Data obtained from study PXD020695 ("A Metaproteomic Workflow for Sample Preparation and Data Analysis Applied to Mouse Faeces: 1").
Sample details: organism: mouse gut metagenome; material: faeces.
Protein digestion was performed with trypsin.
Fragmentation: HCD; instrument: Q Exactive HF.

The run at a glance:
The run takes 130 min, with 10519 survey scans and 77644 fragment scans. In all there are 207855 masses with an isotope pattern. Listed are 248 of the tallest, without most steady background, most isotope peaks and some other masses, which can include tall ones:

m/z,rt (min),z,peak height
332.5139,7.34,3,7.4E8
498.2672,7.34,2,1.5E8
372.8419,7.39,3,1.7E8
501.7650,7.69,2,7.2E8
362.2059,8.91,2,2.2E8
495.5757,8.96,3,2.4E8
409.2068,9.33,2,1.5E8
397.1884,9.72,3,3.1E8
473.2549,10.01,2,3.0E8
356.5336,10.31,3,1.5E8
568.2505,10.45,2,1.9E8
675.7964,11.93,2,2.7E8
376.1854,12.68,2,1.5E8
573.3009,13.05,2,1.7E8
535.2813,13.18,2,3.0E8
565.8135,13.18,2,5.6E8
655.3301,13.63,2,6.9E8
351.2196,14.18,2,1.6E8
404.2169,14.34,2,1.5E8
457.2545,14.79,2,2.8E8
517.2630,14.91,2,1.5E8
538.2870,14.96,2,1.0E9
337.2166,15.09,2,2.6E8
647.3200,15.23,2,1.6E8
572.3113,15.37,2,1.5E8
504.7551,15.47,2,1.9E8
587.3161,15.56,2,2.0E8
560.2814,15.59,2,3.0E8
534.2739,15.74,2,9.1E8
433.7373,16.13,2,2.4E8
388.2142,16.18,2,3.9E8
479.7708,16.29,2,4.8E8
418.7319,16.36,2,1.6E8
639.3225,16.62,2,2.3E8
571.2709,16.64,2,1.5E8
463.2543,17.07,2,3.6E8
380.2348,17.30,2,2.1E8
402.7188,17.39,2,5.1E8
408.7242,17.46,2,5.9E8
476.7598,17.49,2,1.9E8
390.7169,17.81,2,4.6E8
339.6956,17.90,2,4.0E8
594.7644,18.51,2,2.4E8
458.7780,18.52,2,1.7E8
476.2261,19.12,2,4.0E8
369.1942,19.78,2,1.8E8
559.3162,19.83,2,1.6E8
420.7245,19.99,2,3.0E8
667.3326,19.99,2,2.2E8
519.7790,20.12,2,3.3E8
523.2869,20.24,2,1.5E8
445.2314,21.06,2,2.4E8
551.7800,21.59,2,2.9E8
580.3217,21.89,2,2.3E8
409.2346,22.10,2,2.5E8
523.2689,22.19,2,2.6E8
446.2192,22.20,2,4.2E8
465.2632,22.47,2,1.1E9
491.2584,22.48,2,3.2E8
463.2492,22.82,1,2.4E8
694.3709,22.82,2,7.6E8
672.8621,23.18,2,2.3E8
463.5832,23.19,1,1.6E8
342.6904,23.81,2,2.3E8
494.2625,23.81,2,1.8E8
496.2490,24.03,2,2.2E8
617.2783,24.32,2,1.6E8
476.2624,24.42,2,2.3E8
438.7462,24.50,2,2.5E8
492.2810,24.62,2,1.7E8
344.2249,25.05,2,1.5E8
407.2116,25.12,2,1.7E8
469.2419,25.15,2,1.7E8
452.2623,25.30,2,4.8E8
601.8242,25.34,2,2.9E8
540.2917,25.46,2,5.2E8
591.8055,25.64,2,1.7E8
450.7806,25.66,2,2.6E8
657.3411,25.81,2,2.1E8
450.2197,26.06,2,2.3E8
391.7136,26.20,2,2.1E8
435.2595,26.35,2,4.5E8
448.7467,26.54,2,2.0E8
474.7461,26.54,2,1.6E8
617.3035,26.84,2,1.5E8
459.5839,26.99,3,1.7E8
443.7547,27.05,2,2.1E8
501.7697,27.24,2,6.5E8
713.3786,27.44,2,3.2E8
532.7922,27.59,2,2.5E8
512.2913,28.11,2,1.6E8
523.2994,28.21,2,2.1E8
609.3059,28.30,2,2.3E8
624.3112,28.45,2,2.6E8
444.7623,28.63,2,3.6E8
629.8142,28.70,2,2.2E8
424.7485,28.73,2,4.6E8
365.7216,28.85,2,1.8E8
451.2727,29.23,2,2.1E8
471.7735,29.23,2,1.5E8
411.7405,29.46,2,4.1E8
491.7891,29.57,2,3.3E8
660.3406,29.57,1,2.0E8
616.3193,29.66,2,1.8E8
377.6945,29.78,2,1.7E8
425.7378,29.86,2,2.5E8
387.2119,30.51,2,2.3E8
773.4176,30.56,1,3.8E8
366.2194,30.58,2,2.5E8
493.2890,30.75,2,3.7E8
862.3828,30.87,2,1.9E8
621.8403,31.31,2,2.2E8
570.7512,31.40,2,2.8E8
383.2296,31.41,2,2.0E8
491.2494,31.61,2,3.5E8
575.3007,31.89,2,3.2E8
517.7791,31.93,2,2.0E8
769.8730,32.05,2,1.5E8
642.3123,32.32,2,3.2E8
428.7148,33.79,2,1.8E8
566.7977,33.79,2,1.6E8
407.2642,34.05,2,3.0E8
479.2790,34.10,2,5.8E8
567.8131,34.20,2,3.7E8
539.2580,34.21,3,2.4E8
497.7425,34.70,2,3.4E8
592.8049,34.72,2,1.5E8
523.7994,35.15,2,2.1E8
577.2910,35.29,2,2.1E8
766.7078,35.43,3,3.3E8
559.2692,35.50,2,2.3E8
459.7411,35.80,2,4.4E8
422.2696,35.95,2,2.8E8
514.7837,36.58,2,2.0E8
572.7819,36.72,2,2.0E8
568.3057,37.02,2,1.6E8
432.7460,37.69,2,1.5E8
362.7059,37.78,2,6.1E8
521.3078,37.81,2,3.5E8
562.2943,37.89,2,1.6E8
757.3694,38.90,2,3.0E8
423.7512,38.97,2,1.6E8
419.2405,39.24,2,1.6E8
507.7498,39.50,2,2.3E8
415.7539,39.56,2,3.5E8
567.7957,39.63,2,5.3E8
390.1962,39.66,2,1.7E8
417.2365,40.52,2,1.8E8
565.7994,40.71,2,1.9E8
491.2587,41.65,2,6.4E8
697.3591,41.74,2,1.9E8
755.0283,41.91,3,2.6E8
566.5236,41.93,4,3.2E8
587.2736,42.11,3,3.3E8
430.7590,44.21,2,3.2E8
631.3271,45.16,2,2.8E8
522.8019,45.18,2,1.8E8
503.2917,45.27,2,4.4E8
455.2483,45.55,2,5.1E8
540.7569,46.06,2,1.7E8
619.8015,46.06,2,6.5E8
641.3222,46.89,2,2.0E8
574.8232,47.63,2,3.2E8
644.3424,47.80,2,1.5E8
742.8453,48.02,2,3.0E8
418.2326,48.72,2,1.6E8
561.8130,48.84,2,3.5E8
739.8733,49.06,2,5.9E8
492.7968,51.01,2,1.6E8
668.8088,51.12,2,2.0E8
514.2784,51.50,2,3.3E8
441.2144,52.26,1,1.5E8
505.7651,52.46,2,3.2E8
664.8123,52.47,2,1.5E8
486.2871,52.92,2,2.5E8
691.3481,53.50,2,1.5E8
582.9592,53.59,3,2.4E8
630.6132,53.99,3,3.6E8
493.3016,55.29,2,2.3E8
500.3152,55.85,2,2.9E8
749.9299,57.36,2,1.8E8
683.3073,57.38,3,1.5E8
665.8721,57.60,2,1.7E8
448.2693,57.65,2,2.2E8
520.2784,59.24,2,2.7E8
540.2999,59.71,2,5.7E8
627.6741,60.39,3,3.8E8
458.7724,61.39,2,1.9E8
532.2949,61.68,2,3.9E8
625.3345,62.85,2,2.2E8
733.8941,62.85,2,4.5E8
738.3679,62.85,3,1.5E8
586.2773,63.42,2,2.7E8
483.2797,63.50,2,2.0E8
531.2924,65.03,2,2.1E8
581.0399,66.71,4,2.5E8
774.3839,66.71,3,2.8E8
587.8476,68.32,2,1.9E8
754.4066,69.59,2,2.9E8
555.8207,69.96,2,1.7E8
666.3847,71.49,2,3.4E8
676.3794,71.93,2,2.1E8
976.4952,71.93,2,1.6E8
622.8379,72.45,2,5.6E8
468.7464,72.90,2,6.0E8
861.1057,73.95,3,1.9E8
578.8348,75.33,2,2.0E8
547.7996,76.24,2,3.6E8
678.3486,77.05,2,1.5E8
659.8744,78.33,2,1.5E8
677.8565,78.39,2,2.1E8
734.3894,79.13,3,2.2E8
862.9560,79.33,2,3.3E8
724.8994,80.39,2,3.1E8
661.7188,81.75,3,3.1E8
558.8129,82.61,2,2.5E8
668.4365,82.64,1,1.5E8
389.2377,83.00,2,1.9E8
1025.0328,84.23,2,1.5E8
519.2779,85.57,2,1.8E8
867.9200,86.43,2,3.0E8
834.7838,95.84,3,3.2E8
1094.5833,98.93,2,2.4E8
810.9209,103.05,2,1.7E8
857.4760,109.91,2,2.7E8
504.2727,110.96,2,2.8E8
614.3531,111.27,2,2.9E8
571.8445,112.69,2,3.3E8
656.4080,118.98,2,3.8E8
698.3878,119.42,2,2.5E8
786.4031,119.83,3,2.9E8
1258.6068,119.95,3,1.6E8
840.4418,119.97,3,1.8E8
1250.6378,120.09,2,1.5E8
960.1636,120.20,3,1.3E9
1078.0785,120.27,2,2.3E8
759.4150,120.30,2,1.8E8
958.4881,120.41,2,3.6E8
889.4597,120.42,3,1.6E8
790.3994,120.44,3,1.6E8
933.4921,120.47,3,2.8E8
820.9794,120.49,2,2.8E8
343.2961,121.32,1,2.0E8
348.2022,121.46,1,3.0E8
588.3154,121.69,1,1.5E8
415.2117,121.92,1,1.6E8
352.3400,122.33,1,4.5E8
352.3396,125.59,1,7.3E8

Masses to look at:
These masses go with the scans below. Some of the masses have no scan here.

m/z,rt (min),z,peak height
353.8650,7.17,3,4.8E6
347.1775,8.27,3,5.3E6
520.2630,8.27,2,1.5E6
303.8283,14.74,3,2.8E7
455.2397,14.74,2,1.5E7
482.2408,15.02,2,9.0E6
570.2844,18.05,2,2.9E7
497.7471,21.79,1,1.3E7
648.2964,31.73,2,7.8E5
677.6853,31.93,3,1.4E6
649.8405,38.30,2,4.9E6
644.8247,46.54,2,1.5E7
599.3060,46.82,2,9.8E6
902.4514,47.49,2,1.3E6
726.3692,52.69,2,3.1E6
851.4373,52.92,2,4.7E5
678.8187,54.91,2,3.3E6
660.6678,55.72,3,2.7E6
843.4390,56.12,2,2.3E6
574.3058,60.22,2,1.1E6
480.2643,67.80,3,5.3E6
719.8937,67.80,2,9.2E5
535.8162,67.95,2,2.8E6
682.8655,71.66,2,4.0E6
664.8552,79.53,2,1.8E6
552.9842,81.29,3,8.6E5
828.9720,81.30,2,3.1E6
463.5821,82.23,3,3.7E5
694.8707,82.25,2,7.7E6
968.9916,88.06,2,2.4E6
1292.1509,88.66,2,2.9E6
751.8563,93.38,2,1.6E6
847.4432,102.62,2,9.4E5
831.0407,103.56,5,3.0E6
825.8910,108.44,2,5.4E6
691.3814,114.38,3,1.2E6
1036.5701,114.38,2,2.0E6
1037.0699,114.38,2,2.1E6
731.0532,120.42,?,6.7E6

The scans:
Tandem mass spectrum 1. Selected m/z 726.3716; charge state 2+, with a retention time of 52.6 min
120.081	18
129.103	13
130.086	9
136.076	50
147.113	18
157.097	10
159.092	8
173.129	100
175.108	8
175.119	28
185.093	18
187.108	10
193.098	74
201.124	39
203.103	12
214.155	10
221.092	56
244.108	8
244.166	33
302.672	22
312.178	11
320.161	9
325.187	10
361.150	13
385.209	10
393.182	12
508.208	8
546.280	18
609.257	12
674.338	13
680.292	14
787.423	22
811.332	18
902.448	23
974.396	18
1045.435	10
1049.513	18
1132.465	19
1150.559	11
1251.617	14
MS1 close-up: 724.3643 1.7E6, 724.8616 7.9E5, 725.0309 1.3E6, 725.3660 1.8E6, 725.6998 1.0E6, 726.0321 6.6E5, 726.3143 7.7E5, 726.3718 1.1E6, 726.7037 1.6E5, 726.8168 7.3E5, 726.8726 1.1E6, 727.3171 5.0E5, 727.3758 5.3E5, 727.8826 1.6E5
Peak assignments: 175.119 (y(1) +R) | 312.178 (y(2) +H) | 546.280 (y(4) +YA) | 674.338 (y(5) +Q) | 787.423 (y(6) +L) | 902.448 (y(7) +D) | 1049.513 (y(8) +F) | 1150.559 (y(9) +T) | 1251.617 (y(10) +T) | 201.124 (b(2) +SI) | 385.209 (b(4)-H2O) | 173.129 (a(2)) | 175.108 (internal-TT-CO) | 185.093 (internal-TT-H2O) | 203.103 (internal-TT) | 120.081 (imm. F) | 136.076 (imm. Y)
Likeliest peptide: SITTFDLQYAHR
Assignment confidence: near certain, 99%

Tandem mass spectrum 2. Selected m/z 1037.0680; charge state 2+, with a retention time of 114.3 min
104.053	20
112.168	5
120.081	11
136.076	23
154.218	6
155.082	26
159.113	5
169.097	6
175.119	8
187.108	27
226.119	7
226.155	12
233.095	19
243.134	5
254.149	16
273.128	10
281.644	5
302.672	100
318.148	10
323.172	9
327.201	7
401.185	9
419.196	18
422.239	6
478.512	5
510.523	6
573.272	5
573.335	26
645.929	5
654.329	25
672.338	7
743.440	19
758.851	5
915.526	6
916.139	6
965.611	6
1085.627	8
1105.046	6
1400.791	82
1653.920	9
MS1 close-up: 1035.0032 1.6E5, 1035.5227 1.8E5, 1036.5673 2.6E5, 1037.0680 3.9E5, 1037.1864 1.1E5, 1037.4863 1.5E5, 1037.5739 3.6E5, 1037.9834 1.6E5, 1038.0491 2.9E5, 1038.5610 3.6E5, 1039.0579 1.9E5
Peak assignments: 175.119 (y(1) +R) | 573.335 (y(5)) | 743.440 (y(7) +GL) | 915.526 (y(9) +TA) | 1085.627 (y(11) +GL) | 1400.791 (y(14) +PAF) | 1653.920 (y(17) +PGV) | 187.108 (b(2) +SV) | 318.148 (b(3) +M) | 419.196 (b(4) +T) | 573.272 (b(6) +PG) | 672.338 (b(7) +V) | 169.097 (b(2)-H2O) | 401.185 (b(4)-H2O) | 654.329 (b(7)-H2O) | 159.113 (a(2)) | 155.082 (internal-PG) | 233.095 (internal-MT) | 254.149 (internal-PGV) | 422.239 (internal-PGVPA) | 104.053 (imm. M) | 120.081 (imm. F)
Likeliest peptide: SVMTPGVPAFGLTAGLPSTLR picked at isotope +1
Assignment confidence: near certain, 99%

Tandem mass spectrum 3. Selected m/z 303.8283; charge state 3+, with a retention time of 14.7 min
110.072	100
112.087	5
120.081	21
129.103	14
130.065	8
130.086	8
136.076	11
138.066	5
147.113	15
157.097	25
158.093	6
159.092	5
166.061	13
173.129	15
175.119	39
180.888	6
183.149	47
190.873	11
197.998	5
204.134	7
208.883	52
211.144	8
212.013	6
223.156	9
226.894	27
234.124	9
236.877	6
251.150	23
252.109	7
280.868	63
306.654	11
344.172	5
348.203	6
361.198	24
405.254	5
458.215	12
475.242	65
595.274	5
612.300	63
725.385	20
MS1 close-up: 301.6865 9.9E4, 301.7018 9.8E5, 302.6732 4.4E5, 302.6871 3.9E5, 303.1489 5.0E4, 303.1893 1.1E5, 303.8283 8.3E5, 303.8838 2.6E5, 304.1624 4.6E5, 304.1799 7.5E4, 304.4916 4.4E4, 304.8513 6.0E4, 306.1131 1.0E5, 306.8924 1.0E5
Peak assignments: 175.119 (y(1) +R) | 361.198 (y(2) +W) | 475.242 (y(3) +N) | 612.300 (y(4) +H) | 306.654 (y(4)++) | 725.385 (y(5) +L) | 158.093 (y(1)-NH3) | 344.172 (y(2)-NH3) | 458.215 (y(3)-NH3) | 595.274 (y(4)-NH3) | 157.097 (a(2)) | 183.149 (internal-PL-CO) | 211.144 (internal-PL) | 223.156 (internal-LH-CO) | 251.150 (internal-LH) | 252.109 (internal-HN) | 348.203 (internal-PLH) | 110.072 (imm. H) | 112.087 (imm. R-NH3) | 159.092 (imm. W)
Likeliest peptide: SPLHNWR
Assignment confidence: near certain, 99%

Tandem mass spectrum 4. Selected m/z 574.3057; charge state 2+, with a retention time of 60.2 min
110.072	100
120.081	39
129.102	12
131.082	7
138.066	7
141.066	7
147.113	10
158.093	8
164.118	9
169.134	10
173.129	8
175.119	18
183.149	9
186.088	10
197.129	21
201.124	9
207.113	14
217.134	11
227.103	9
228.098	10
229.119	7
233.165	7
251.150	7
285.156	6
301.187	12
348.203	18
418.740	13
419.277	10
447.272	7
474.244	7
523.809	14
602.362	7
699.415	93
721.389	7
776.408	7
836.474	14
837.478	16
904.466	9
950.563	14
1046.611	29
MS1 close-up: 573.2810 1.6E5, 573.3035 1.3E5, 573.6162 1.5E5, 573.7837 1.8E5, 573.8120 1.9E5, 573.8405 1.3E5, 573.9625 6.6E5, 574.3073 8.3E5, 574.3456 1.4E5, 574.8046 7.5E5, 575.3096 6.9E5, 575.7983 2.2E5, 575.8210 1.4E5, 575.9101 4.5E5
Peak assignments: 147.113 (y(1) +K) | 721.389 (y(6)) | 474.244 (y(8)++ +PE) | 201.124 (b(2) +LS) | 129.102 (y(1)-H2O) | 173.129 (a(2)) | 120.081 (imm. F)
Likeliest peptide: LSPEDFALQK
Assignment confidence: toss-up, 50%
Other possibilities: anything else, toss-up, 50%

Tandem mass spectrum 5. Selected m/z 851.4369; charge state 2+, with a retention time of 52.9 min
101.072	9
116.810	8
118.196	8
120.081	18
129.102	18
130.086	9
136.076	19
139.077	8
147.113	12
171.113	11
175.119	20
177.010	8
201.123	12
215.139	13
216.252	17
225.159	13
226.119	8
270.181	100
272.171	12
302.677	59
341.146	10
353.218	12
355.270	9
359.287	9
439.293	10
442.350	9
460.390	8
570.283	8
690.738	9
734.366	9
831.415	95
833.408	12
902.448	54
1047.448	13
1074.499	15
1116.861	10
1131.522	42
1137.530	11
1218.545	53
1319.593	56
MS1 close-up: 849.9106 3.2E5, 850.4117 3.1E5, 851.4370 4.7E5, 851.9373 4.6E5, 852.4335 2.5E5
Peak assignments: 175.119 (y(1) +R) | 734.366 (y(7)) | 831.415 (y(8) +P) | 902.448 (y(9) +A) | 1074.499 (y(11) +GD) | 1131.522 (y(12) +G) | 1218.545 (y(13) +S) | 1319.593 (y(14) +T) | 171.113 (b(2) +IG) | 270.181 (b(3) +V) | 215.139 (internal-LT) | 226.119 (internal-APG) | 341.146 (internal-GDAP)
Likeliest peptide: IGVLTSGGDAPGM[+15.9949]NAAVR
Assignment confidence: near certain, 98%

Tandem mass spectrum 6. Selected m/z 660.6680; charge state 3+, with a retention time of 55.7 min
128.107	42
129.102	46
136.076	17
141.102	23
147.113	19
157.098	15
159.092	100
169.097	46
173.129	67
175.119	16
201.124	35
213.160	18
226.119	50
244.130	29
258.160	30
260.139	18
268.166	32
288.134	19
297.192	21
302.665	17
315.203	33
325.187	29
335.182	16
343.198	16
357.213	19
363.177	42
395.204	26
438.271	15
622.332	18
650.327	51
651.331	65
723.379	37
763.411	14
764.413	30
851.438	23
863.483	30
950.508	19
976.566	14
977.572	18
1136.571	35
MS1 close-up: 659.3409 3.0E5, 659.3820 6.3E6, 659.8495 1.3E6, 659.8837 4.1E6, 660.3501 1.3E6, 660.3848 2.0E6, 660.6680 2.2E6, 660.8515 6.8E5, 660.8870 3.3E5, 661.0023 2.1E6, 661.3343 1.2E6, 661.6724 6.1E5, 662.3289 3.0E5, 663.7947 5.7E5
Peak assignments: 175.119 (y(1) +R) | 395.204 (y(3) +GY) | 622.332 (y(5) +NL) | 723.379 (y(6) +T) | 851.438 (y(7) +Q) | 950.508 (y(8) +V) | 1136.571 (y(10) +GE) | 201.124 (b(2) +VT) | 173.129 (a(2)) | 136.076 (imm. Y) | 159.092 (imm. W)
Likeliest peptide: VTWVDDKGEVQTNLGYR
Assignment confidence: near certain, 99%

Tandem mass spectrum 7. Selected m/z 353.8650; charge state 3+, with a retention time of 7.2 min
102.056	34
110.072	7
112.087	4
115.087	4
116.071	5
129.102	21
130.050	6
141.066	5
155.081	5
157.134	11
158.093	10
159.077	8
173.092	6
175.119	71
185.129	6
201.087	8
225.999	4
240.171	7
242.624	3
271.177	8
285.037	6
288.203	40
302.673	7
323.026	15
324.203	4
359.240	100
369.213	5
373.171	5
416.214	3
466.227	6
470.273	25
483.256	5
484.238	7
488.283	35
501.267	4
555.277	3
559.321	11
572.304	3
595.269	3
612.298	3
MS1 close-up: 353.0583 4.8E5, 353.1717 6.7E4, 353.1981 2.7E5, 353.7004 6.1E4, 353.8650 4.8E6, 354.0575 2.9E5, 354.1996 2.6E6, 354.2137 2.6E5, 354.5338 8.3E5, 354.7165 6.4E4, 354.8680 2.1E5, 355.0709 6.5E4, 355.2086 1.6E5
Peak assignments: 175.119 (y(1) +R) | 288.203 (y(2) +I) | 359.240 (y(3) +A) | 488.283 (y(4) +E) | 559.321 (y(5) +A) | 129.102 (b(2)++ +KK) | 501.267 (b(4) +ED) | 572.304 (b(5) +A) | 158.093 (y(1)-NH3) | 271.177 (y(2)-NH3) | 470.273 (y(4)-H2O) | 240.171 (b(2)-NH3) | 369.213 (b(3)-NH3) | 483.256 (b(4)-H2O) | 484.238 (b(4)-NH3) | 242.624 (b(4)-NH3++) | 555.277 (b(5)-NH3) | 157.134 (internal-AI-CO) | 173.092 (internal-AE-CO) | 185.129 (internal-AI) | 201.087 (internal-AE) | 373.171 (internal-KED) | 102.056 (imm. E) | 112.087 (imm. R-NH3)
Likeliest peptide: KKEDAEAIR
Assignment confidence: near certain, 99%

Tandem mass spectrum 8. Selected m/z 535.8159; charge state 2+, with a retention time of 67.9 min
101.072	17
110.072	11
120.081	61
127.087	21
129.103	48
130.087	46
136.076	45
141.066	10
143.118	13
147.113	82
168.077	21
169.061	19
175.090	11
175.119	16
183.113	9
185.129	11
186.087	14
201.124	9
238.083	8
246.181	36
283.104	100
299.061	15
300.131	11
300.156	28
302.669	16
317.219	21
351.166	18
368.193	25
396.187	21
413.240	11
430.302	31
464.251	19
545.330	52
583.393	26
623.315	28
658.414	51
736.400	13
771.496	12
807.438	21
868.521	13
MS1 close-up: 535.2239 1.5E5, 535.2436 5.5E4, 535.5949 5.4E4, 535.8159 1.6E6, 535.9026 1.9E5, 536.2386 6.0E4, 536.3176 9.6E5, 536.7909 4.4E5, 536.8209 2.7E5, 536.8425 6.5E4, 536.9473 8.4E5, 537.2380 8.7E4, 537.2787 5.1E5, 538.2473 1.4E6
Peak assignments: 147.113 (y(1) +K) | 246.181 (y(2) +V) | 317.219 (y(3) +A) | 430.302 (y(4) +L) | 545.330 (y(5) +D) | 658.414 (y(6) +L) | 771.496 (y(7) +L) | 186.087 (b(2) +QG) | 300.131 (b(3) +N) | 129.103 (y(1)-H2O) | 130.087 (y(1)-NH3) | 868.521 (y(8)-NH3) | 168.077 (b(2)-H2O) | 169.061 (b(2)-NH3) | 283.104 (b(3)-NH3) | 396.187 (b(4)-NH3) | 623.315 (b(6)-H2O) | 736.400 (b(7)-H2O) | 807.438 (b(8)-H2O) | 101.072 (a(1)) | 185.129 (internal-LA) | 300.156 (internal-DLA) | 413.240 (internal-LDLA)
Likeliest peptide: QGNLLDLAVK
Assignment confidence: near certain, 99%

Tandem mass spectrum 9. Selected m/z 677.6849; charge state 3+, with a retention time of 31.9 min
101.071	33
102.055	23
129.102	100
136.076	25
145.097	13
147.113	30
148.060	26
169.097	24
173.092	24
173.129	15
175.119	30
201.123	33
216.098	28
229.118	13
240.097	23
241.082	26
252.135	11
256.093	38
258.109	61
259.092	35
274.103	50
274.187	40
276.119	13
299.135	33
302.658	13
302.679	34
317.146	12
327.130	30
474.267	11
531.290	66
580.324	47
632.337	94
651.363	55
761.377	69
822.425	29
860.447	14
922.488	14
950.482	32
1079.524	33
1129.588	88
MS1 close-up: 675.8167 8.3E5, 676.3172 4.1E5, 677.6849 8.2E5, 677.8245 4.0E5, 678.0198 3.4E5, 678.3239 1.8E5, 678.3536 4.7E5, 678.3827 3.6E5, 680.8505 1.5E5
Peak assignments: 175.119 (y(1) +R) | 274.187 (y(2) +V) | 474.267 (y(4) +AE) | 531.290 (y(5) +G) | 632.337 (y(6) +T) | 761.377 (y(7) +E) | 860.447 (y(8) +V) | 1129.588 (y(11) +PAT) | 274.103 (b(3) +GDT) | 256.093 (b(3)-H2O) | 327.130 (b(4)-H2O) | 240.097 (internal-GAE-H2O) | 258.109 (internal-GAE) | 299.135 (internal-TNT-H2O) | 317.146 (internal-TNT) | 102.055 (imm. E)
Likeliest peptide: GDTATNTLKPATVETGAEVR
Assignment confidence: very likely, 90%

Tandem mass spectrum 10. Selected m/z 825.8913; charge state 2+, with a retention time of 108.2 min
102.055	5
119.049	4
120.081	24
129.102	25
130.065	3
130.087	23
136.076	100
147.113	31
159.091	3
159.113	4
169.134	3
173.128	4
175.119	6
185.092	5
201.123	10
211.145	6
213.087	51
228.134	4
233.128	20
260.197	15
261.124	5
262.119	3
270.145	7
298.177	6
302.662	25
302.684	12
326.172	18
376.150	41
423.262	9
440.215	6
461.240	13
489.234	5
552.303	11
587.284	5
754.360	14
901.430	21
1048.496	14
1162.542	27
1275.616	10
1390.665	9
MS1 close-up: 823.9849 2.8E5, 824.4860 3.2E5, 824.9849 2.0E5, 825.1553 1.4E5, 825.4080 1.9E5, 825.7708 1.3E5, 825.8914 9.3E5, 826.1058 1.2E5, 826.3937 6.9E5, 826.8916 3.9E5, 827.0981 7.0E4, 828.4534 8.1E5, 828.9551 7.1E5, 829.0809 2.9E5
Peak assignments: 147.113 (y(1) +K) | 260.197 (y(2) +L) | 423.262 (y(3) +Y) | 552.303 (y(4) +E) | 754.360 (y(6) +SD) | 901.430 (y(7) +F) | 1048.496 (y(8) +F) | 1162.542 (y(9) +N) | 1275.616 (y(10) +I) | 1390.665 (y(11) +D) | 261.124 (b(2) +YP) | 376.150 (b(3) +D) | 489.234 (b(4) +I) | 129.102 (y(1)-H2O) | 130.087 (y(1)-NH3) | 233.128 (a(2)) | 461.240 (a(4)) | 185.092 (internal-PD-CO) | 213.087 (internal-PD) | 228.134 (internal-IN) | 262.119 (internal-NF) | 326.172 (internal-PDI) | 440.215 (internal-PDIN) | 587.284 (internal-PDINF) | 102.055 (imm. E) | 120.081 (imm. F) | 136.076 (imm. Y)
Likeliest peptide: YPDINFFSDEYLK
Assignment confidence: near certain, 99%

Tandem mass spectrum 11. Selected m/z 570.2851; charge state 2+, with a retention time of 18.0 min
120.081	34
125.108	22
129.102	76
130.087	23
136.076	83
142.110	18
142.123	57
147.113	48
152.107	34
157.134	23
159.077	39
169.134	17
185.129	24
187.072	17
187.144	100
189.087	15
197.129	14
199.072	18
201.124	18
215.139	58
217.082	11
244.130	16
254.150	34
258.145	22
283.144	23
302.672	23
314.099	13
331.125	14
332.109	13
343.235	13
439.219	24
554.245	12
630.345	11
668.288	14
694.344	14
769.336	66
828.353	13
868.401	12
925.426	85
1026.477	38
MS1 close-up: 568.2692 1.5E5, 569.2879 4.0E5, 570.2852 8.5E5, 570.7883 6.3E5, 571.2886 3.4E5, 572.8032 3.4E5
Peak assignments: 147.113 (y(1) +K) | 439.219 (y(3) +YE) | 554.245 (y(4) +D) | 668.288 (y(5) +N) | 769.336 (y(6) +T) | 868.401 (y(7) +V) | 925.426 (y(8) +G) | 1026.477 (y(9) +T) | 215.139 (b(2) +LT) | 129.102 (y(1)-H2O) | 130.087 (y(1)-NH3) | 258.145 (y(2)-H2O) | 197.129 (b(2)-H2O) | 254.150 (b(3)-H2O) | 187.144 (a(2)) | 159.077 (internal-TG) | 201.124 (internal-VT) | 331.125 (internal-TND) | 136.076 (imm. Y)
Likeliest peptide: LTGVTNDYEK
Assignment confidence: near certain, 99%

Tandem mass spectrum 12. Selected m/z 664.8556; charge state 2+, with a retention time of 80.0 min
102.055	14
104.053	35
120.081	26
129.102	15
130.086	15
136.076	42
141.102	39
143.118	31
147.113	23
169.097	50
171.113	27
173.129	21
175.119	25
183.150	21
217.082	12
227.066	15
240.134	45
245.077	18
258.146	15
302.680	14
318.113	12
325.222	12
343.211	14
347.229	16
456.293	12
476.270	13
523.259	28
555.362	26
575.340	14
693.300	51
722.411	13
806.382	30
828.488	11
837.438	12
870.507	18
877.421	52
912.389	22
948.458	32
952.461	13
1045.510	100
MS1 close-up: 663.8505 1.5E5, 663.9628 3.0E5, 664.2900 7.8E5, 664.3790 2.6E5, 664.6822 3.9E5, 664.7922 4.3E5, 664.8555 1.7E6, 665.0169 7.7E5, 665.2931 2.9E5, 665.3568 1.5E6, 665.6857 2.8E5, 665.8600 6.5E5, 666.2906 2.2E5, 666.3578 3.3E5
Peak assignments: 175.119 (y(1) +R) | 693.300 (y(6)) | 806.382 (y(7) +L) | 877.421 (y(8) +A) | 948.458 (y(9) +A) | 1045.510 (y(10) +P) | 523.259 (y(10)++) | 171.113 (b(2) +GL) | 143.118 (a(2)) | 141.102 (internal-PA-CO) | 169.097 (internal-PA) | 240.134 (internal-PAA) | 318.113 (internal-MGE) | 102.055 (imm. E) | 104.053 (imm. M)
Likeliest peptide: GLIPAALSNMGER
Assignment confidence: near certain, 99%

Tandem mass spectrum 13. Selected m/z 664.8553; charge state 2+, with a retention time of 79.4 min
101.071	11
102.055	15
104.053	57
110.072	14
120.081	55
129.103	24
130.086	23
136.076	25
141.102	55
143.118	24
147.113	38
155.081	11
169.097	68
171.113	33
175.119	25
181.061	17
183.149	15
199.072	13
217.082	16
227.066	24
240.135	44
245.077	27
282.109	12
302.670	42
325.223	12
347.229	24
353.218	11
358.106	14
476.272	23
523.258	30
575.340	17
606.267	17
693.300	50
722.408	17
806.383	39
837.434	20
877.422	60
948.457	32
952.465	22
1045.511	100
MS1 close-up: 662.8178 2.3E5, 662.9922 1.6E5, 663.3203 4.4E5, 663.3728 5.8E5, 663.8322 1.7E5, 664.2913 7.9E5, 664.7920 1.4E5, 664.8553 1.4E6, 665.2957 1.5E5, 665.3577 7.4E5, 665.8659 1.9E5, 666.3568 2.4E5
The same precursor as scan 12. Recurring here: scan 12's b(2), y(1), y(6), y(7), y(8), y(9), y(10) and y(10)++.
Peak assignments: 175.119 (y(1) +R) | 606.267 (y(5)) | 693.300 (y(6) +S) | 806.383 (y(7) +L) | 877.422 (y(8) +A) | 948.457 (y(9) +A) | 1045.511 (y(10) +P) | 523.258 (y(10)++) | 171.113 (b(2) +GL) | 143.118 (a(2)) | 240.135 (internal-PAA) | 353.218 (internal-IPAA) | 102.055 (imm. E) | 104.053 (imm. M)
Likeliest peptide: GLIPAALSNMGER
Assignment confidence: near certain, 99%

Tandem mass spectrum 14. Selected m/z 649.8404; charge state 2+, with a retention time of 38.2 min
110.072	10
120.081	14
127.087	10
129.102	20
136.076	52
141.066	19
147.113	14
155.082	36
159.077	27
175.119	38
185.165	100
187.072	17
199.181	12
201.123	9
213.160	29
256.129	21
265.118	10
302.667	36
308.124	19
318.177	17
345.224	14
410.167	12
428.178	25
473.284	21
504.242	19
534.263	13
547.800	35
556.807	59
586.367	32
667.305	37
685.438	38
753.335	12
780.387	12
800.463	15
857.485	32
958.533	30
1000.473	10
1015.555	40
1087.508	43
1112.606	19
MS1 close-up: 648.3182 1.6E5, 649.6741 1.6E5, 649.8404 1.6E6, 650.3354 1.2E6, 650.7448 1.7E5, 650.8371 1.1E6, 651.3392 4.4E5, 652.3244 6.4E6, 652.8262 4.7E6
Peak assignments: 175.119 (y(1) +R) | 345.224 (y(3) +AV) | 473.284 (y(4) +Q) | 685.438 (y(6) +IV) | 800.463 (y(7) +D) | 857.485 (y(8) +G) | 958.533 (y(9) +T) | 1015.555 (y(10) +G) | 1112.606 (y(11) +P) | 556.807 (y(11)++) | 187.072 (b(2) +GE) | 547.800 (y(11)-H2O++) | 159.077 (a(2)) | 256.129 (a(3)) | 428.178 (internal-PGTGD)
Likeliest peptide: GEPGTGDIVQAVR
Assignment confidence: near certain, 98%

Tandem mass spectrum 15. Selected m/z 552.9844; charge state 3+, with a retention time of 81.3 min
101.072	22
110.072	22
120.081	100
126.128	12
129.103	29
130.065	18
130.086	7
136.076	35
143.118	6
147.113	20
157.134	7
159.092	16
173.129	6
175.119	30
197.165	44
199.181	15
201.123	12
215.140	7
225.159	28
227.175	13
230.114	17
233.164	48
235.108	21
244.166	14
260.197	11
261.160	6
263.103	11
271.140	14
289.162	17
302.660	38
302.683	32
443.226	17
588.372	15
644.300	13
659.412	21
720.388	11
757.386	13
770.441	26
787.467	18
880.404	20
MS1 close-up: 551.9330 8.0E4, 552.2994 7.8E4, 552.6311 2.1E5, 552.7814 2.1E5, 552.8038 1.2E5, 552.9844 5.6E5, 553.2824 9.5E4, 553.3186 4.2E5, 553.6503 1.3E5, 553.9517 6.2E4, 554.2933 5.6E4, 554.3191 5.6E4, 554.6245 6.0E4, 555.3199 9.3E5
Peak assignments: 147.113 (y(1) +K) | 260.197 (y(2) +L) | 588.372 (y(6)) | 659.412 (y(7) +A) | 787.467 (y(8) +Q) | 230.114 (b(2) +TQ) | 443.226 (b(4) +NV) | 644.300 (b(6) +SN) | 757.386 (b(7) +I) | 129.103 (y(1)-H2O) | 130.086 (y(1)-NH3) | 770.441 (y(8)-NH3) | 101.072 (imm. Q)
Likeliest peptide: TQNVSNIIQAGGTILK
Assignment confidence: near certain, 99%

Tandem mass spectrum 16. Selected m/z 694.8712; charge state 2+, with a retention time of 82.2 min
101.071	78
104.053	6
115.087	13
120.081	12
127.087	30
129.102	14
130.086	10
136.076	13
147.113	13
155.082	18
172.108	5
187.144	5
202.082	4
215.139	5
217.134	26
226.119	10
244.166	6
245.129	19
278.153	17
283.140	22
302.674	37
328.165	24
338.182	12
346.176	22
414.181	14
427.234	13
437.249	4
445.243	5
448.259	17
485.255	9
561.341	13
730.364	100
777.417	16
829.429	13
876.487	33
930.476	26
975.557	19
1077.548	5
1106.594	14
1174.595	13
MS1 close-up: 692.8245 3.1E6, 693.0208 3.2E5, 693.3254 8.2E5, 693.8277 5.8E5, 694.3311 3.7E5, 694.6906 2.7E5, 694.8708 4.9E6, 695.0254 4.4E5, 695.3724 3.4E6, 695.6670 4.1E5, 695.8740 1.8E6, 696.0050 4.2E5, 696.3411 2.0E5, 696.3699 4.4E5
Peak assignments: 147.113 (y(1) +K) | 278.153 (y(2) +M) | 448.259 (y(4) +GI) | 561.341 (y(5) +L) | 777.417 (y(7) +TD) | 876.487 (y(8) +V) | 975.557 (y(9) +V) | 1106.594 (y(10) +M) | 155.082 (b(2) +GP) | 283.140 (b(3) +Q) | 414.181 (b(4) +M) | 129.102 (y(1)-H2O) | 130.086 (y(1)-NH3) | 127.087 (a(2)) | 101.071 (imm. Q) | 104.053 (imm. M)
Likeliest peptide: GPQMVVTDLGIMK
Assignment confidence: near certain, 99%

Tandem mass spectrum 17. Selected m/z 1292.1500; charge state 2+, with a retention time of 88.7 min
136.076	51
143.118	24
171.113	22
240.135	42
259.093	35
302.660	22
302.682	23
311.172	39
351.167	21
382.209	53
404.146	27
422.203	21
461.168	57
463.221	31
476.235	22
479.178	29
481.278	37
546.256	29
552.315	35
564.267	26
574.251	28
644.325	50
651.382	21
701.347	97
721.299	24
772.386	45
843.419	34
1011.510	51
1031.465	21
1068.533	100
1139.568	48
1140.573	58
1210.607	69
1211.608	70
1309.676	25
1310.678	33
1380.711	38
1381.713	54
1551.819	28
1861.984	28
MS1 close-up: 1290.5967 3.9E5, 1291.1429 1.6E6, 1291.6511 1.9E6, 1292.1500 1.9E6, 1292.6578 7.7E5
Peak assignments: 259.093 (b(2) +EE) | 479.178 (b(4) +YG) | 721.299 (b(6) +IE) | 1031.465 (b(10)) | 404.146 (b(3)-H2O) | 461.168 (b(4)-H2O) | 574.251 (b(5)-H2O) | 136.076 (imm. Y)
Likeliest peptide: EEYGIEPAAAAVAVAAGPAAGAAAVEEK
Assignment confidence: toss-up, 60%
Other possibilities: anything else, toss-up, 40%

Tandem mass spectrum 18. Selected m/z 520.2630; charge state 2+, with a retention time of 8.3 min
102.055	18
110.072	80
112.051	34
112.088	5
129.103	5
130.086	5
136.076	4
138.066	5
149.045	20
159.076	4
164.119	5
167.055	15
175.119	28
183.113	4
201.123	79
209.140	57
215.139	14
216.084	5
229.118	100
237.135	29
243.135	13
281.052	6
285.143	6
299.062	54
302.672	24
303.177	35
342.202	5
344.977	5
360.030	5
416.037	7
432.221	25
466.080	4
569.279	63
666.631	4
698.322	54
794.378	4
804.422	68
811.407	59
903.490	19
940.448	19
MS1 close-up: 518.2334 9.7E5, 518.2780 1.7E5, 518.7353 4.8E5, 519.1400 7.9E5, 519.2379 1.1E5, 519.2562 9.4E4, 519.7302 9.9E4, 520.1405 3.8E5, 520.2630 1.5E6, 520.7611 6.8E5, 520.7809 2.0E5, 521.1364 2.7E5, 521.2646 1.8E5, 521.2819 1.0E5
Peak assignments: 175.119 (y(1) +R) | 303.177 (y(2) +Q) | 432.221 (y(3) +E) | 569.279 (y(4) +H) | 285.143 (y(4)++) | 698.322 (y(5) +Q[+0.9840]) | 811.407 (y(6) +I) | 940.448 (y(7) +E) | 229.118 (b(2) +VE) | 342.202 (b(3) +I) | 794.378 (y(6)-NH3) | 201.123 (a(2)) | 215.139 (internal-EI-CO) | 243.135 (internal-EI) | 102.055 (imm. E) | 110.072 (imm. H) | 112.088 (imm. R-NH3)
Likeliest peptide: VEIQ[+0.9840]HEQR
Assignment confidence: near certain, 99%

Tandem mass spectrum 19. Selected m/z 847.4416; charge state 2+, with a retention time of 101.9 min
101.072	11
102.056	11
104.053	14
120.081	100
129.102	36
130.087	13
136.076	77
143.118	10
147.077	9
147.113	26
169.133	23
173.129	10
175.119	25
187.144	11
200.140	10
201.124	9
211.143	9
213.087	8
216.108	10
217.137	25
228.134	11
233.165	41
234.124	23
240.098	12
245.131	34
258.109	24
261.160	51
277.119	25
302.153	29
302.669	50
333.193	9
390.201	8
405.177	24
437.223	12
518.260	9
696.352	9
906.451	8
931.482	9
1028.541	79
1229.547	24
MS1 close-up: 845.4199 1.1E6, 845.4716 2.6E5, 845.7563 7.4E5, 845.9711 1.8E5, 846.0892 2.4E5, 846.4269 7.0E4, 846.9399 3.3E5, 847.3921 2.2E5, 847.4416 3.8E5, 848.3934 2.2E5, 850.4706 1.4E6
Peak assignments: 147.113 (y(1) +K) | 333.193 (y(2) +W) | 931.482 (y(8)) | 1028.541 (y(9) +P) | 261.160 (b(2) +LF) | 390.201 (b(3) +E) | 518.260 (b(4) +Q) | 129.102 (y(1)-H2O) | 130.087 (y(1)-NH3) | 233.165 (a(2)) | 405.177 (internal-FEQ) | 101.072 (imm. Q) | 102.056 (imm. E) | 120.081 (imm. F)
Likeliest peptide: LFEQFPPISTAEWK picked at isotope +1
Assignment confidence: near certain, 99%

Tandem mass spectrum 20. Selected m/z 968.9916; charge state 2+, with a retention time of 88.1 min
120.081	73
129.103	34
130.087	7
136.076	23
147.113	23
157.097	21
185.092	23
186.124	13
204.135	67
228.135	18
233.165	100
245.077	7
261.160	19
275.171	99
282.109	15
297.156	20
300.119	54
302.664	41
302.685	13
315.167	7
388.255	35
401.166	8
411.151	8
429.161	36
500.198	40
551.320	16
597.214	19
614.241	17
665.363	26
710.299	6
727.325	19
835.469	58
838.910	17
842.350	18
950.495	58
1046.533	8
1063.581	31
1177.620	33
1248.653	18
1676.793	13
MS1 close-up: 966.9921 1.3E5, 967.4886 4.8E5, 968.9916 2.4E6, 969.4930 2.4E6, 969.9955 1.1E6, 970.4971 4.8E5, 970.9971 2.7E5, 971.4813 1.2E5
Peak assignments: 147.113 (y(1) +K) | 204.135 (y(2) +G) | 275.171 (y(3) +A) | 388.255 (y(4) +I) | 551.320 (y(5) +Y) | 665.363 (y(6) +N) | 835.469 (y(8) +GL) | 950.495 (y(9) +D) | 1063.581 (y(10) +L) | 1177.620 (y(11) +N) | 1248.653 (y(12) +A) | 838.910 (y(16)++) | 261.160 (b(2) +FI) | 129.103 (y(1)-H2O) | 130.087 (y(1)-NH3) | 186.124 (y(2)-H2O) | 233.165 (a(2)) | 157.097 (internal-PS-CO) | 185.092 (internal-PS) | 228.135 (internal-NL) | 245.077 (internal-DE) | 282.109 (internal-PSD-H2O) | 300.119 (internal-PSD) | 429.161 (internal-PSDE) | 500.198 (internal-PSDEA) | 614.241 (internal-PSDEAN) | 120.081 (imm. F) | 136.076 (imm. Y)
Likeliest peptide: FIPSDEANLDGLNYIAGK
Assignment confidence: near certain, 99%

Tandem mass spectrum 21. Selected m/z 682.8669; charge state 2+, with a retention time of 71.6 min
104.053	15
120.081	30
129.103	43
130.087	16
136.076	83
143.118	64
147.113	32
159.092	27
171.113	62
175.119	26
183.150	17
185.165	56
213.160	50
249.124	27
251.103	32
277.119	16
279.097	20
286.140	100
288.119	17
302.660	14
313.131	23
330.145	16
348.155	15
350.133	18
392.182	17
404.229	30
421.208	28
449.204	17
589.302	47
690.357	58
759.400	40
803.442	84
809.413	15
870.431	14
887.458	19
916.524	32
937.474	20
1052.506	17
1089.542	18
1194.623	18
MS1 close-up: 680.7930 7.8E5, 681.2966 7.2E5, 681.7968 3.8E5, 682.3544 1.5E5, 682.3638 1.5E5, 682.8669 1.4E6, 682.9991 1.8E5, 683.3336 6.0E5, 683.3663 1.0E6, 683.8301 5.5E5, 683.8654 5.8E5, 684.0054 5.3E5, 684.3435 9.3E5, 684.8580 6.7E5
Peak assignments: 147.113 (y(1) +K) | 404.229 (y(3) +WA) | 690.357 (y(6) +TGQ) | 803.442 (y(7) +I) | 916.524 (y(8) +I) | 1194.623 (y(10) +DY) | 171.113 (b(2) +VA) | 286.140 (b(3) +D) | 449.204 (b(4) +Y) | 129.103 (y(1)-H2O) | 130.087 (y(1)-NH3) | 143.118 (a(2)) | 421.208 (a(4)) | 251.103 (internal-DY-CO) | 279.097 (internal-DY) | 350.133 (internal-ADY) | 392.182 (internal-DYI) | 136.076 (imm. Y) | 159.092 (imm. W)
Likeliest peptide: VADYIITGQWAK
Assignment confidence: near certain, 99%

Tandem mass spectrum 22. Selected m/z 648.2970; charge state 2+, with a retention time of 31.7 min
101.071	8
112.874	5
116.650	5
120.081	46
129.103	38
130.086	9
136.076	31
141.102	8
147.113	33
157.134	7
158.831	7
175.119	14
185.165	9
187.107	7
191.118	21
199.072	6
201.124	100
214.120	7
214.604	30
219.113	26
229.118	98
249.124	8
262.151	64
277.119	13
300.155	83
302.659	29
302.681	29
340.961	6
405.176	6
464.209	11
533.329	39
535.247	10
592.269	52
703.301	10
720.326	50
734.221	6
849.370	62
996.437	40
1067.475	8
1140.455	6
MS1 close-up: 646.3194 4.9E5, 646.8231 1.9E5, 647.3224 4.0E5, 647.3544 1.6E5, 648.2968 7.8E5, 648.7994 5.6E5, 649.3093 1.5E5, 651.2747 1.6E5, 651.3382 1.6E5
Peak assignments: nothing assigned
Likeliest peptide: no peptide assigned

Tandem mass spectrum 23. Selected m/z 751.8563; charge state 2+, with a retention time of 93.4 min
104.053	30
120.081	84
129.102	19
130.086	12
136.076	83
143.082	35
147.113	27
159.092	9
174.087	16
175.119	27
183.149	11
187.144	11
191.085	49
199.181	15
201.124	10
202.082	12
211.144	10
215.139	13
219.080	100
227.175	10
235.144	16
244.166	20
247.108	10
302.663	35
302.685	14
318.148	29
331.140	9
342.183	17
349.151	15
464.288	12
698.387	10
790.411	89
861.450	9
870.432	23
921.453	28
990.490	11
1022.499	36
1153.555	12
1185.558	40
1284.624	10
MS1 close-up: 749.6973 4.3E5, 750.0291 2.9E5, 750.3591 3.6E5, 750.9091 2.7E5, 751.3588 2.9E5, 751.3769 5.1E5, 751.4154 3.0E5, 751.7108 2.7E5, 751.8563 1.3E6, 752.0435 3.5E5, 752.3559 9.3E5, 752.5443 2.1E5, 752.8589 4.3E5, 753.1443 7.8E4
Peak assignments: 175.119 (y(1) +R) | 790.411 (y(6)) | 921.453 (y(7) +M) | 1022.499 (y(8) +T) | 1185.558 (y(9) +Y) | 1284.624 (y(10) +V) | 219.080 (b(2) +SM) | 318.148 (b(3) +V) | 191.085 (a(2)) | 104.053 (imm. M) | 120.081 (imm. F) | 136.076 (imm. Y)
Likeliest peptide: SMVYTMPEFLER
Assignment confidence: near certain, 99%

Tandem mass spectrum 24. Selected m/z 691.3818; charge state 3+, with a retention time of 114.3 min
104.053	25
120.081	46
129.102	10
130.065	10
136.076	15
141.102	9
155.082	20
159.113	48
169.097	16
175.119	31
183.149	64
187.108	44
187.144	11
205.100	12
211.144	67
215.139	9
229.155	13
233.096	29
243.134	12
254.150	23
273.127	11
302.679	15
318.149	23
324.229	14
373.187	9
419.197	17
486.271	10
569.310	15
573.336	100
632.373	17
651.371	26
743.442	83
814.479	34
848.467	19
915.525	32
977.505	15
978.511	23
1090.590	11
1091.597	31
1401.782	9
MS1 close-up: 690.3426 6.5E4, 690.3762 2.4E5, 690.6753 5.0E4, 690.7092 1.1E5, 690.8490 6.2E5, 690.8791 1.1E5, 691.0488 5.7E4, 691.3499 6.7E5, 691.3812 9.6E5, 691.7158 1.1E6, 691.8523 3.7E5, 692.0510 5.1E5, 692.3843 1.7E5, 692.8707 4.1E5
Peak assignments: 175.119 (y(1) +R) | 573.336 (y(5)) | 743.442 (y(7) +GL) | 814.479 (y(8) +A) | 915.525 (y(9) +T) | 187.108 (b(2) +SV) | 318.149 (b(3) +M) | 419.197 (b(4) +T) | 169.097 (b(2)-H2O) | 159.113 (a(2)) | 155.082 (internal-PG) | 183.149 (internal-LP-CO) | 187.144 (internal-LT-CO) | 205.100 (internal-MT-CO) | 211.144 (internal-LP) | 215.139 (internal-LT) | 233.096 (internal-MT) | 254.150 (internal-PGV) | 373.187 (internal-PAFG) | 486.271 (internal-PAFGL) | 569.310 (internal-PGVPAF) | 104.053 (imm. M) | 120.081 (imm. F)
Likeliest peptide: SVMTPGVPAFGLTAGLPSTLR
Assignment confidence: very likely, 90%

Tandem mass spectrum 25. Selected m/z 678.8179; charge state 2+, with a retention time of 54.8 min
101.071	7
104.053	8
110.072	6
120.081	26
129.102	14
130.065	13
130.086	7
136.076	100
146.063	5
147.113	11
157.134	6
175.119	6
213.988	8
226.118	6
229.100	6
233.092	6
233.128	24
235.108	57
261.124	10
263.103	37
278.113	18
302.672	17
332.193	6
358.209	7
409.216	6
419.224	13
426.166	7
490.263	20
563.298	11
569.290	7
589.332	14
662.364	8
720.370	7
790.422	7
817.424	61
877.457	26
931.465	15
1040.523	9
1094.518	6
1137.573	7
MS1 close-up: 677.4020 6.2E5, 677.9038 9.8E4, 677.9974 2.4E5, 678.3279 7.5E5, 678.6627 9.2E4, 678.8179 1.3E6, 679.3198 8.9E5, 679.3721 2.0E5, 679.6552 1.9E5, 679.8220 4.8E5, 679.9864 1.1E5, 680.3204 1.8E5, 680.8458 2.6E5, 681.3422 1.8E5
Peak assignments: 147.113 (y(1) +K) | 332.193 (y(3) +GQ) | 419.224 (y(4) +S) | 490.263 (y(5) +A) | 589.332 (y(6) +V) | 720.370 (y(7) +M) | 817.424 (y(8) +P) | 409.216 (y(8)++) | 931.465 (y(9) +N) | 263.103 (b(2) +DF) | 426.166 (b(3) +Y) | 129.102 (y(1)-H2O) | 130.086 (y(1)-NH3) | 235.108 (a(2)) | 229.100 (internal-PM) | 278.113 (internal-YN) | 101.071 (imm. Q) | 104.053 (imm. M) | 120.081 (imm. F) | 136.076 (imm. Y)
Likeliest peptide: DFYNPMVASGQK
Assignment confidence: near certain, 99%

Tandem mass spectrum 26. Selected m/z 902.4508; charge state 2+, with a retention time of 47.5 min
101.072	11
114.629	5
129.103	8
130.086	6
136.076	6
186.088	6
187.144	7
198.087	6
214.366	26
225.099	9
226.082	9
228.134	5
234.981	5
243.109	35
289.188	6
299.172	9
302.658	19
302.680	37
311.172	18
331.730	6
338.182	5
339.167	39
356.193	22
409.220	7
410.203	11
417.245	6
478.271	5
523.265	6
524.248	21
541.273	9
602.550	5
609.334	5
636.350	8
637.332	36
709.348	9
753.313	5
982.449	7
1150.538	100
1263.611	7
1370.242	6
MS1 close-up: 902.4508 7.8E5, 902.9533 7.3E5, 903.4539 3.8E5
Peak assignments: 289.188 (y(3) +AAK) | 417.245 (y(4) +Q) | 709.348 (y(6) +YE) | 982.449 (y(9) +GTD) | 1150.538 (y(11) +PA) | 1263.611 (y(12) +L) | 243.109 (b(2) +QN) | 356.193 (b(3) +I) | 541.273 (b(5) +AN) | 129.103 (y(1)-H2O) | 130.086 (y(1)-NH3) | 225.099 (b(2)-H2O) | 226.082 (b(2)-NH3) | 338.182 (b(3)-H2O) | 339.167 (b(3)-NH3) | 409.220 (b(4)-H2O) | 410.203 (b(4)-NH3) | 523.265 (b(5)-H2O) | 524.248 (b(5)-NH3) | 636.350 (b(6)-H2O) | 637.332 (b(6)-NH3) | 101.072 (a(1)) | 186.088 (internal-AN) | 228.134 (internal-NI) | 299.172 (internal-NIA) | 136.076 (imm. Y)
Likeliest peptide: QNIANLPAGTDYEQAAK
Assignment confidence: near certain, 99%

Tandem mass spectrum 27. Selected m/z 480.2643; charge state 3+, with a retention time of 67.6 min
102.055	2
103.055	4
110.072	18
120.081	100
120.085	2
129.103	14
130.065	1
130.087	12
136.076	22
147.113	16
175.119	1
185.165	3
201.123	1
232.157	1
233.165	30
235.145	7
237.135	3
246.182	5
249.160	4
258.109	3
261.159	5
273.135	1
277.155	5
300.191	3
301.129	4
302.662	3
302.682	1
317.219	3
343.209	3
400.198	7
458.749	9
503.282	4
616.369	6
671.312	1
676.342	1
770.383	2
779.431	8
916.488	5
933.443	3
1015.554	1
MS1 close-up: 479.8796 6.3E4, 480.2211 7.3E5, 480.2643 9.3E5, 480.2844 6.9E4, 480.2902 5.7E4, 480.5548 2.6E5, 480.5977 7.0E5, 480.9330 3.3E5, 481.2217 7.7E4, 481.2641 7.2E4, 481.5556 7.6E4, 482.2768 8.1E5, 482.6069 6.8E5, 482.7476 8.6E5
Peak assignments: 147.113 (y(1) +K) | 246.182 (y(2) +V) | 317.219 (y(3) +A) | 503.282 (y(5) +GE) | 616.369 (y(6) +L) | 779.431 (y(7) +Y) | 916.488 (y(8) +H) | 458.749 (y(8)++) | 1015.554 (y(9) +V) | 261.159 (b(2) +FL) | 129.103 (y(1)-H2O) | 130.087 (y(1)-NH3) | 300.191 (y(3)-NH3) | 233.165 (a(2)) | 237.135 (internal-VH) | 249.160 (internal-LY-CO) | 258.109 (internal-GEA) | 273.135 (internal-HY-CO) | 277.155 (internal-LY) | 301.129 (internal-HY) | 400.198 (internal-YVH) | 102.055 (imm. E) | 110.072 (imm. H) | 120.081 (imm. F) | 136.076 (imm. Y)
Likeliest peptide: FLYVHYLGEAVK
Assignment confidence: near certain, 99%

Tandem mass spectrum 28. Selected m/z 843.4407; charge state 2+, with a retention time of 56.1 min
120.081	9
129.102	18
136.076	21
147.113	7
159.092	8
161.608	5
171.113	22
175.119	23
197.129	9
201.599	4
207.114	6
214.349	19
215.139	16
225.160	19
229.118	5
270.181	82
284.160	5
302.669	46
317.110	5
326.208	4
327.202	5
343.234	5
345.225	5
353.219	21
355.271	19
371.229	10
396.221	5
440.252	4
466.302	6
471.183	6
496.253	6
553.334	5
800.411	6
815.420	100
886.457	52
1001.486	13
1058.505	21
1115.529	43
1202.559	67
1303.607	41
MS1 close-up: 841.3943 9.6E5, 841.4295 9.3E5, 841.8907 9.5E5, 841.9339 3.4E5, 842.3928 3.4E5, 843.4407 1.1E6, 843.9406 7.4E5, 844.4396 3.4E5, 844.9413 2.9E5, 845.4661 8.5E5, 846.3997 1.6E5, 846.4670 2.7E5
Against scan 5, this peptide measures about 15.99 Da lighter. Shared peaks include scan 5's b(2), b(3) and y(1). Moved by the same mass: that scan's y(8) to 815.420, y(9) to 886.457, y(11) to 1058.505, y(12) to 1115.529, y(13) to 1202.559.
Peak assignments: 175.119 (y(1) +R) | 345.225 (y(3) +AV) | 815.420 (y(8)) | 886.457 (y(9) +A) | 1001.486 (y(10) +D) | 1058.505 (y(11) +G) | 1115.529 (y(12) +G) | 1202.559 (y(13) +S) | 1303.607 (y(14) +T) | 171.113 (b(2) +IG) | 270.181 (b(3) +V) | 800.411 (b(9)) | 466.302 (b(5)-H2O) | 553.334 (b(6)-H2O) | 197.129 (internal-LT-H2O) | 215.139 (internal-LT) | 317.110 (internal-SGGD) | 371.229 (internal-GVLT)
Likeliest peptide: IGVLTSGGDAPGMNAAVR
Assignment confidence: near certain, 99%

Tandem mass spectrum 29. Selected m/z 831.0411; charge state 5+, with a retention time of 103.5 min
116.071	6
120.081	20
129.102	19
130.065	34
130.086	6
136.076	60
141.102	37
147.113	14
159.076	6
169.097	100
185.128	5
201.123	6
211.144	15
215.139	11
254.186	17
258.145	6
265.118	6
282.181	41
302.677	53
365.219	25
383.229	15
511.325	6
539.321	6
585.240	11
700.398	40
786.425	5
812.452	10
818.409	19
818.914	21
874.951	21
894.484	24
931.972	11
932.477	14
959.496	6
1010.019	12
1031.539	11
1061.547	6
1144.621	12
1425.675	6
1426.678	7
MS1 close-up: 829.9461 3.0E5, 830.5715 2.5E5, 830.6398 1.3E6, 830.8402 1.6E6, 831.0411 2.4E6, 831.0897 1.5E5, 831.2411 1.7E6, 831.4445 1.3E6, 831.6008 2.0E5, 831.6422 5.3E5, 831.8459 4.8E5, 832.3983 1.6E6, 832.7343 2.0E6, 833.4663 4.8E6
Peak assignments: 147.113 (y(1) +K) | 700.398 (y(6)) | 894.484 (y(8) +GH) | 1031.539 (y(9) +H) | 1144.621 (y(10) +L) | 931.972 (y(16)++) | 1010.019 (y(18)++ +GV) | 585.240 (b(5)) | 1425.675 (b(12)) | 818.409 (b(14)++ +PL) | 874.951 (b(15)++ +L) | 129.102 (y(1)-H2O) | 130.086 (y(1)-NH3) | 258.145 (internal-TGV) | 282.181 (internal-LPA) | 383.229 (internal-PAIT) | 539.321 (internal-PAITGV) | 120.081 (imm. F) | 136.076 (imm. Y) | 818.914 (b(14)++ M+1) | 932.477 (y(16)++ M+1) | 1426.678 (b(12) M+1)
Likeliest peptide: NFDHALVLREDDPLLPAITGVYEQQGILHGHPQNTLK picked at isotope +2
Assignment confidence: very likely, 90%

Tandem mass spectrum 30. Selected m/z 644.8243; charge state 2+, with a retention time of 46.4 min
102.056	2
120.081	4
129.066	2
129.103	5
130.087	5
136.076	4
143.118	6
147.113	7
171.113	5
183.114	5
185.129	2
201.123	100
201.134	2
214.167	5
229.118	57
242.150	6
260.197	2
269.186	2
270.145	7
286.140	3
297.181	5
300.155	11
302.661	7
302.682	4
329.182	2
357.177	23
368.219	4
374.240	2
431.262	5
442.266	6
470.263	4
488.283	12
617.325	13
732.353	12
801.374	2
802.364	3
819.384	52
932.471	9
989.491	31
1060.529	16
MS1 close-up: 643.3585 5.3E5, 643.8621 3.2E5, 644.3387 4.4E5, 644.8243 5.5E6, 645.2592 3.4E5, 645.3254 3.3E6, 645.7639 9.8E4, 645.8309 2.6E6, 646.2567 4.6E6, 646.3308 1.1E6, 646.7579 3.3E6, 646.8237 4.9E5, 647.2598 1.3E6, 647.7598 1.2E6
Peak assignments: 147.113 (y(1) +K) | 260.197 (y(2) +L) | 374.240 (y(3) +N) | 431.262 (y(4) +G) | 488.283 (y(5) +G) | 617.325 (y(6) +E) | 732.353 (y(7) +D) | 819.384 (y(8) +S) | 932.471 (y(9) +L) | 989.491 (y(10) +G) | 1060.529 (y(11) +A) | 229.118 (b(2) +DL) | 300.155 (b(3) +A) | 357.177 (b(4) +G) | 470.263 (b(5) +L) | 129.103 (y(1)-H2O) | 130.087 (y(1)-NH3) | 802.364 (y(8)-NH3) | 201.123 (a(2)) | 329.182 (a(4)) | 442.266 (a(5)) | 129.066 (internal-AG) | 143.118 (internal-GL-CO) | 171.113 (internal-GL) | 185.129 (internal-LA) | 242.150 (internal-LAG) | 102.056 (imm. E)
Likeliest peptide: DLAGLSDEGGNLK
Assignment confidence: toss-up, 50%
Other possibilities: DLAGLSDEGGNIK, toss-up, 50%

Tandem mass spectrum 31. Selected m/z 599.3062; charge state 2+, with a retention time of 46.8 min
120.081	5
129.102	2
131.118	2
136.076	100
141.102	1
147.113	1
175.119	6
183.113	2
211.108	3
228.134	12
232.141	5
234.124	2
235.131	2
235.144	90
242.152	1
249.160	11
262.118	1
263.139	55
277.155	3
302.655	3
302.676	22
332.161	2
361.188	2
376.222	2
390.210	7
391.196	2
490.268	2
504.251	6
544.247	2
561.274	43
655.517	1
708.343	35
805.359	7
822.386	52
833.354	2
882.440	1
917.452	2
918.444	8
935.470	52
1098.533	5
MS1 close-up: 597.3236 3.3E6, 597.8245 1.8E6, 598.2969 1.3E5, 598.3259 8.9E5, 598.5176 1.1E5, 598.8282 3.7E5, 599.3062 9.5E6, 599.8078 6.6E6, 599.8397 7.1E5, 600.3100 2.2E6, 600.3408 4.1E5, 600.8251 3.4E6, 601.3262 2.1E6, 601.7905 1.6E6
Peak assignments: 175.119 (y(1) +R) | 232.141 (y(2) +G) | 390.210 (y(4) +GT) | 504.251 (y(5) +N) | 561.274 (y(6) +G) | 708.343 (y(7) +F) | 822.386 (y(8) +N) | 935.470 (y(9) +L) | 1098.533 (y(10) +Y) | 263.139 (b(2) +VY) | 376.222 (b(3) +L) | 490.268 (b(4) +N) | 544.247 (y(6)-NH3) | 805.359 (y(8)-NH3) | 917.452 (y(9)-H2O) | 918.444 (y(9)-NH3) | 235.144 (a(2)) | 228.134 (internal-LN) | 234.124 (internal-NF-CO) | 249.160 (internal-YL-CO) | 262.118 (internal-NF) | 277.155 (internal-YL) | 391.196 (internal-YLN) | 120.081 (imm. F) | 136.076 (imm. Y)
Likeliest peptide: VYLNFGNGTGR
Assignment confidence: near certain, 99%

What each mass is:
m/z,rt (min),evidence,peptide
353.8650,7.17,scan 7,KKEDAEAIR
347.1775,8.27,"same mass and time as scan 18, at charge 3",VEIQ[+0.9840]HEQR
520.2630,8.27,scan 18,VEIQ[+0.9840]HEQR
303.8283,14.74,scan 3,SPLHNWR
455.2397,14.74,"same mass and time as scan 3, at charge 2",SPLHNWR
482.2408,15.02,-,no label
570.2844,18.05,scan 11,LTGVTNDYEK
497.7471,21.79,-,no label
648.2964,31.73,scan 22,no label
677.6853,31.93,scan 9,GDTATNTLKPATVETGAEVR
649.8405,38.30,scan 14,GEPGTGDIVQAVR
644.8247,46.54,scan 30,DLAGLSDEGGNLK (I or L uncertain)
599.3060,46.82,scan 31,VYLNFGNGTGR
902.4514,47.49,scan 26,QNIANLPAGTDYEQAAK
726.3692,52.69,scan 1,SITTFDLQYAHR
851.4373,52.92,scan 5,IGVLTSGGDAPGM[+15.9949]NAAVR
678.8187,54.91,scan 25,DFYNPMVASGQK
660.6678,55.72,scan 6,VTWVDDKGEVQTNLGYR
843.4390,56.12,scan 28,IGVLTSGGDAPGMNAAVR
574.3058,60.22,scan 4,LSPEDFALQK (only a guess)
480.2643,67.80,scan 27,FLYVHYLGEAVK
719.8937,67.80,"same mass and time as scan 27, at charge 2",FLYVHYLGEAVK
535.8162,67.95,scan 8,QGNLLDLAVK
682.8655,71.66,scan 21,VADYIITGQWAK
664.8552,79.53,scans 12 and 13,GLIPAALSNMGER
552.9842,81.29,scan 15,TQNVSNIIQAGGTILK
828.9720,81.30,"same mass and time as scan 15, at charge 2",TQNVSNIIQAGGTILK
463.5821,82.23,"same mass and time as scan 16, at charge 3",GPQMVVTDLGIMK
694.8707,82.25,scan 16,GPQMVVTDLGIMK
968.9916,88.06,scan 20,FIPSDEANLDGLNYIAGK
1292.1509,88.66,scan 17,EEYGIEPAAAAVAVAAGPAAGAAAVEEK (uncertain)
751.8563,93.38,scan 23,SMVYTMPEFLER
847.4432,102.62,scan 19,LFEQFPPISTAEWK picked at isotope +1
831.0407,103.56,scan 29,NFDHALVLREDDPLLPAITGVYEQQGILHGHPQNTLK picked at isotope +2
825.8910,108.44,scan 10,YPDINFFSDEYLK
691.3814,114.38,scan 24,SVMTPGVPAFGLTAGLPSTLR
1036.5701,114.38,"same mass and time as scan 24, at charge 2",SVMTPGVPAFGLTAGLPSTLR
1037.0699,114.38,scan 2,SVMTPGVPAFGLTAGLPSTLR picked at isotope +1
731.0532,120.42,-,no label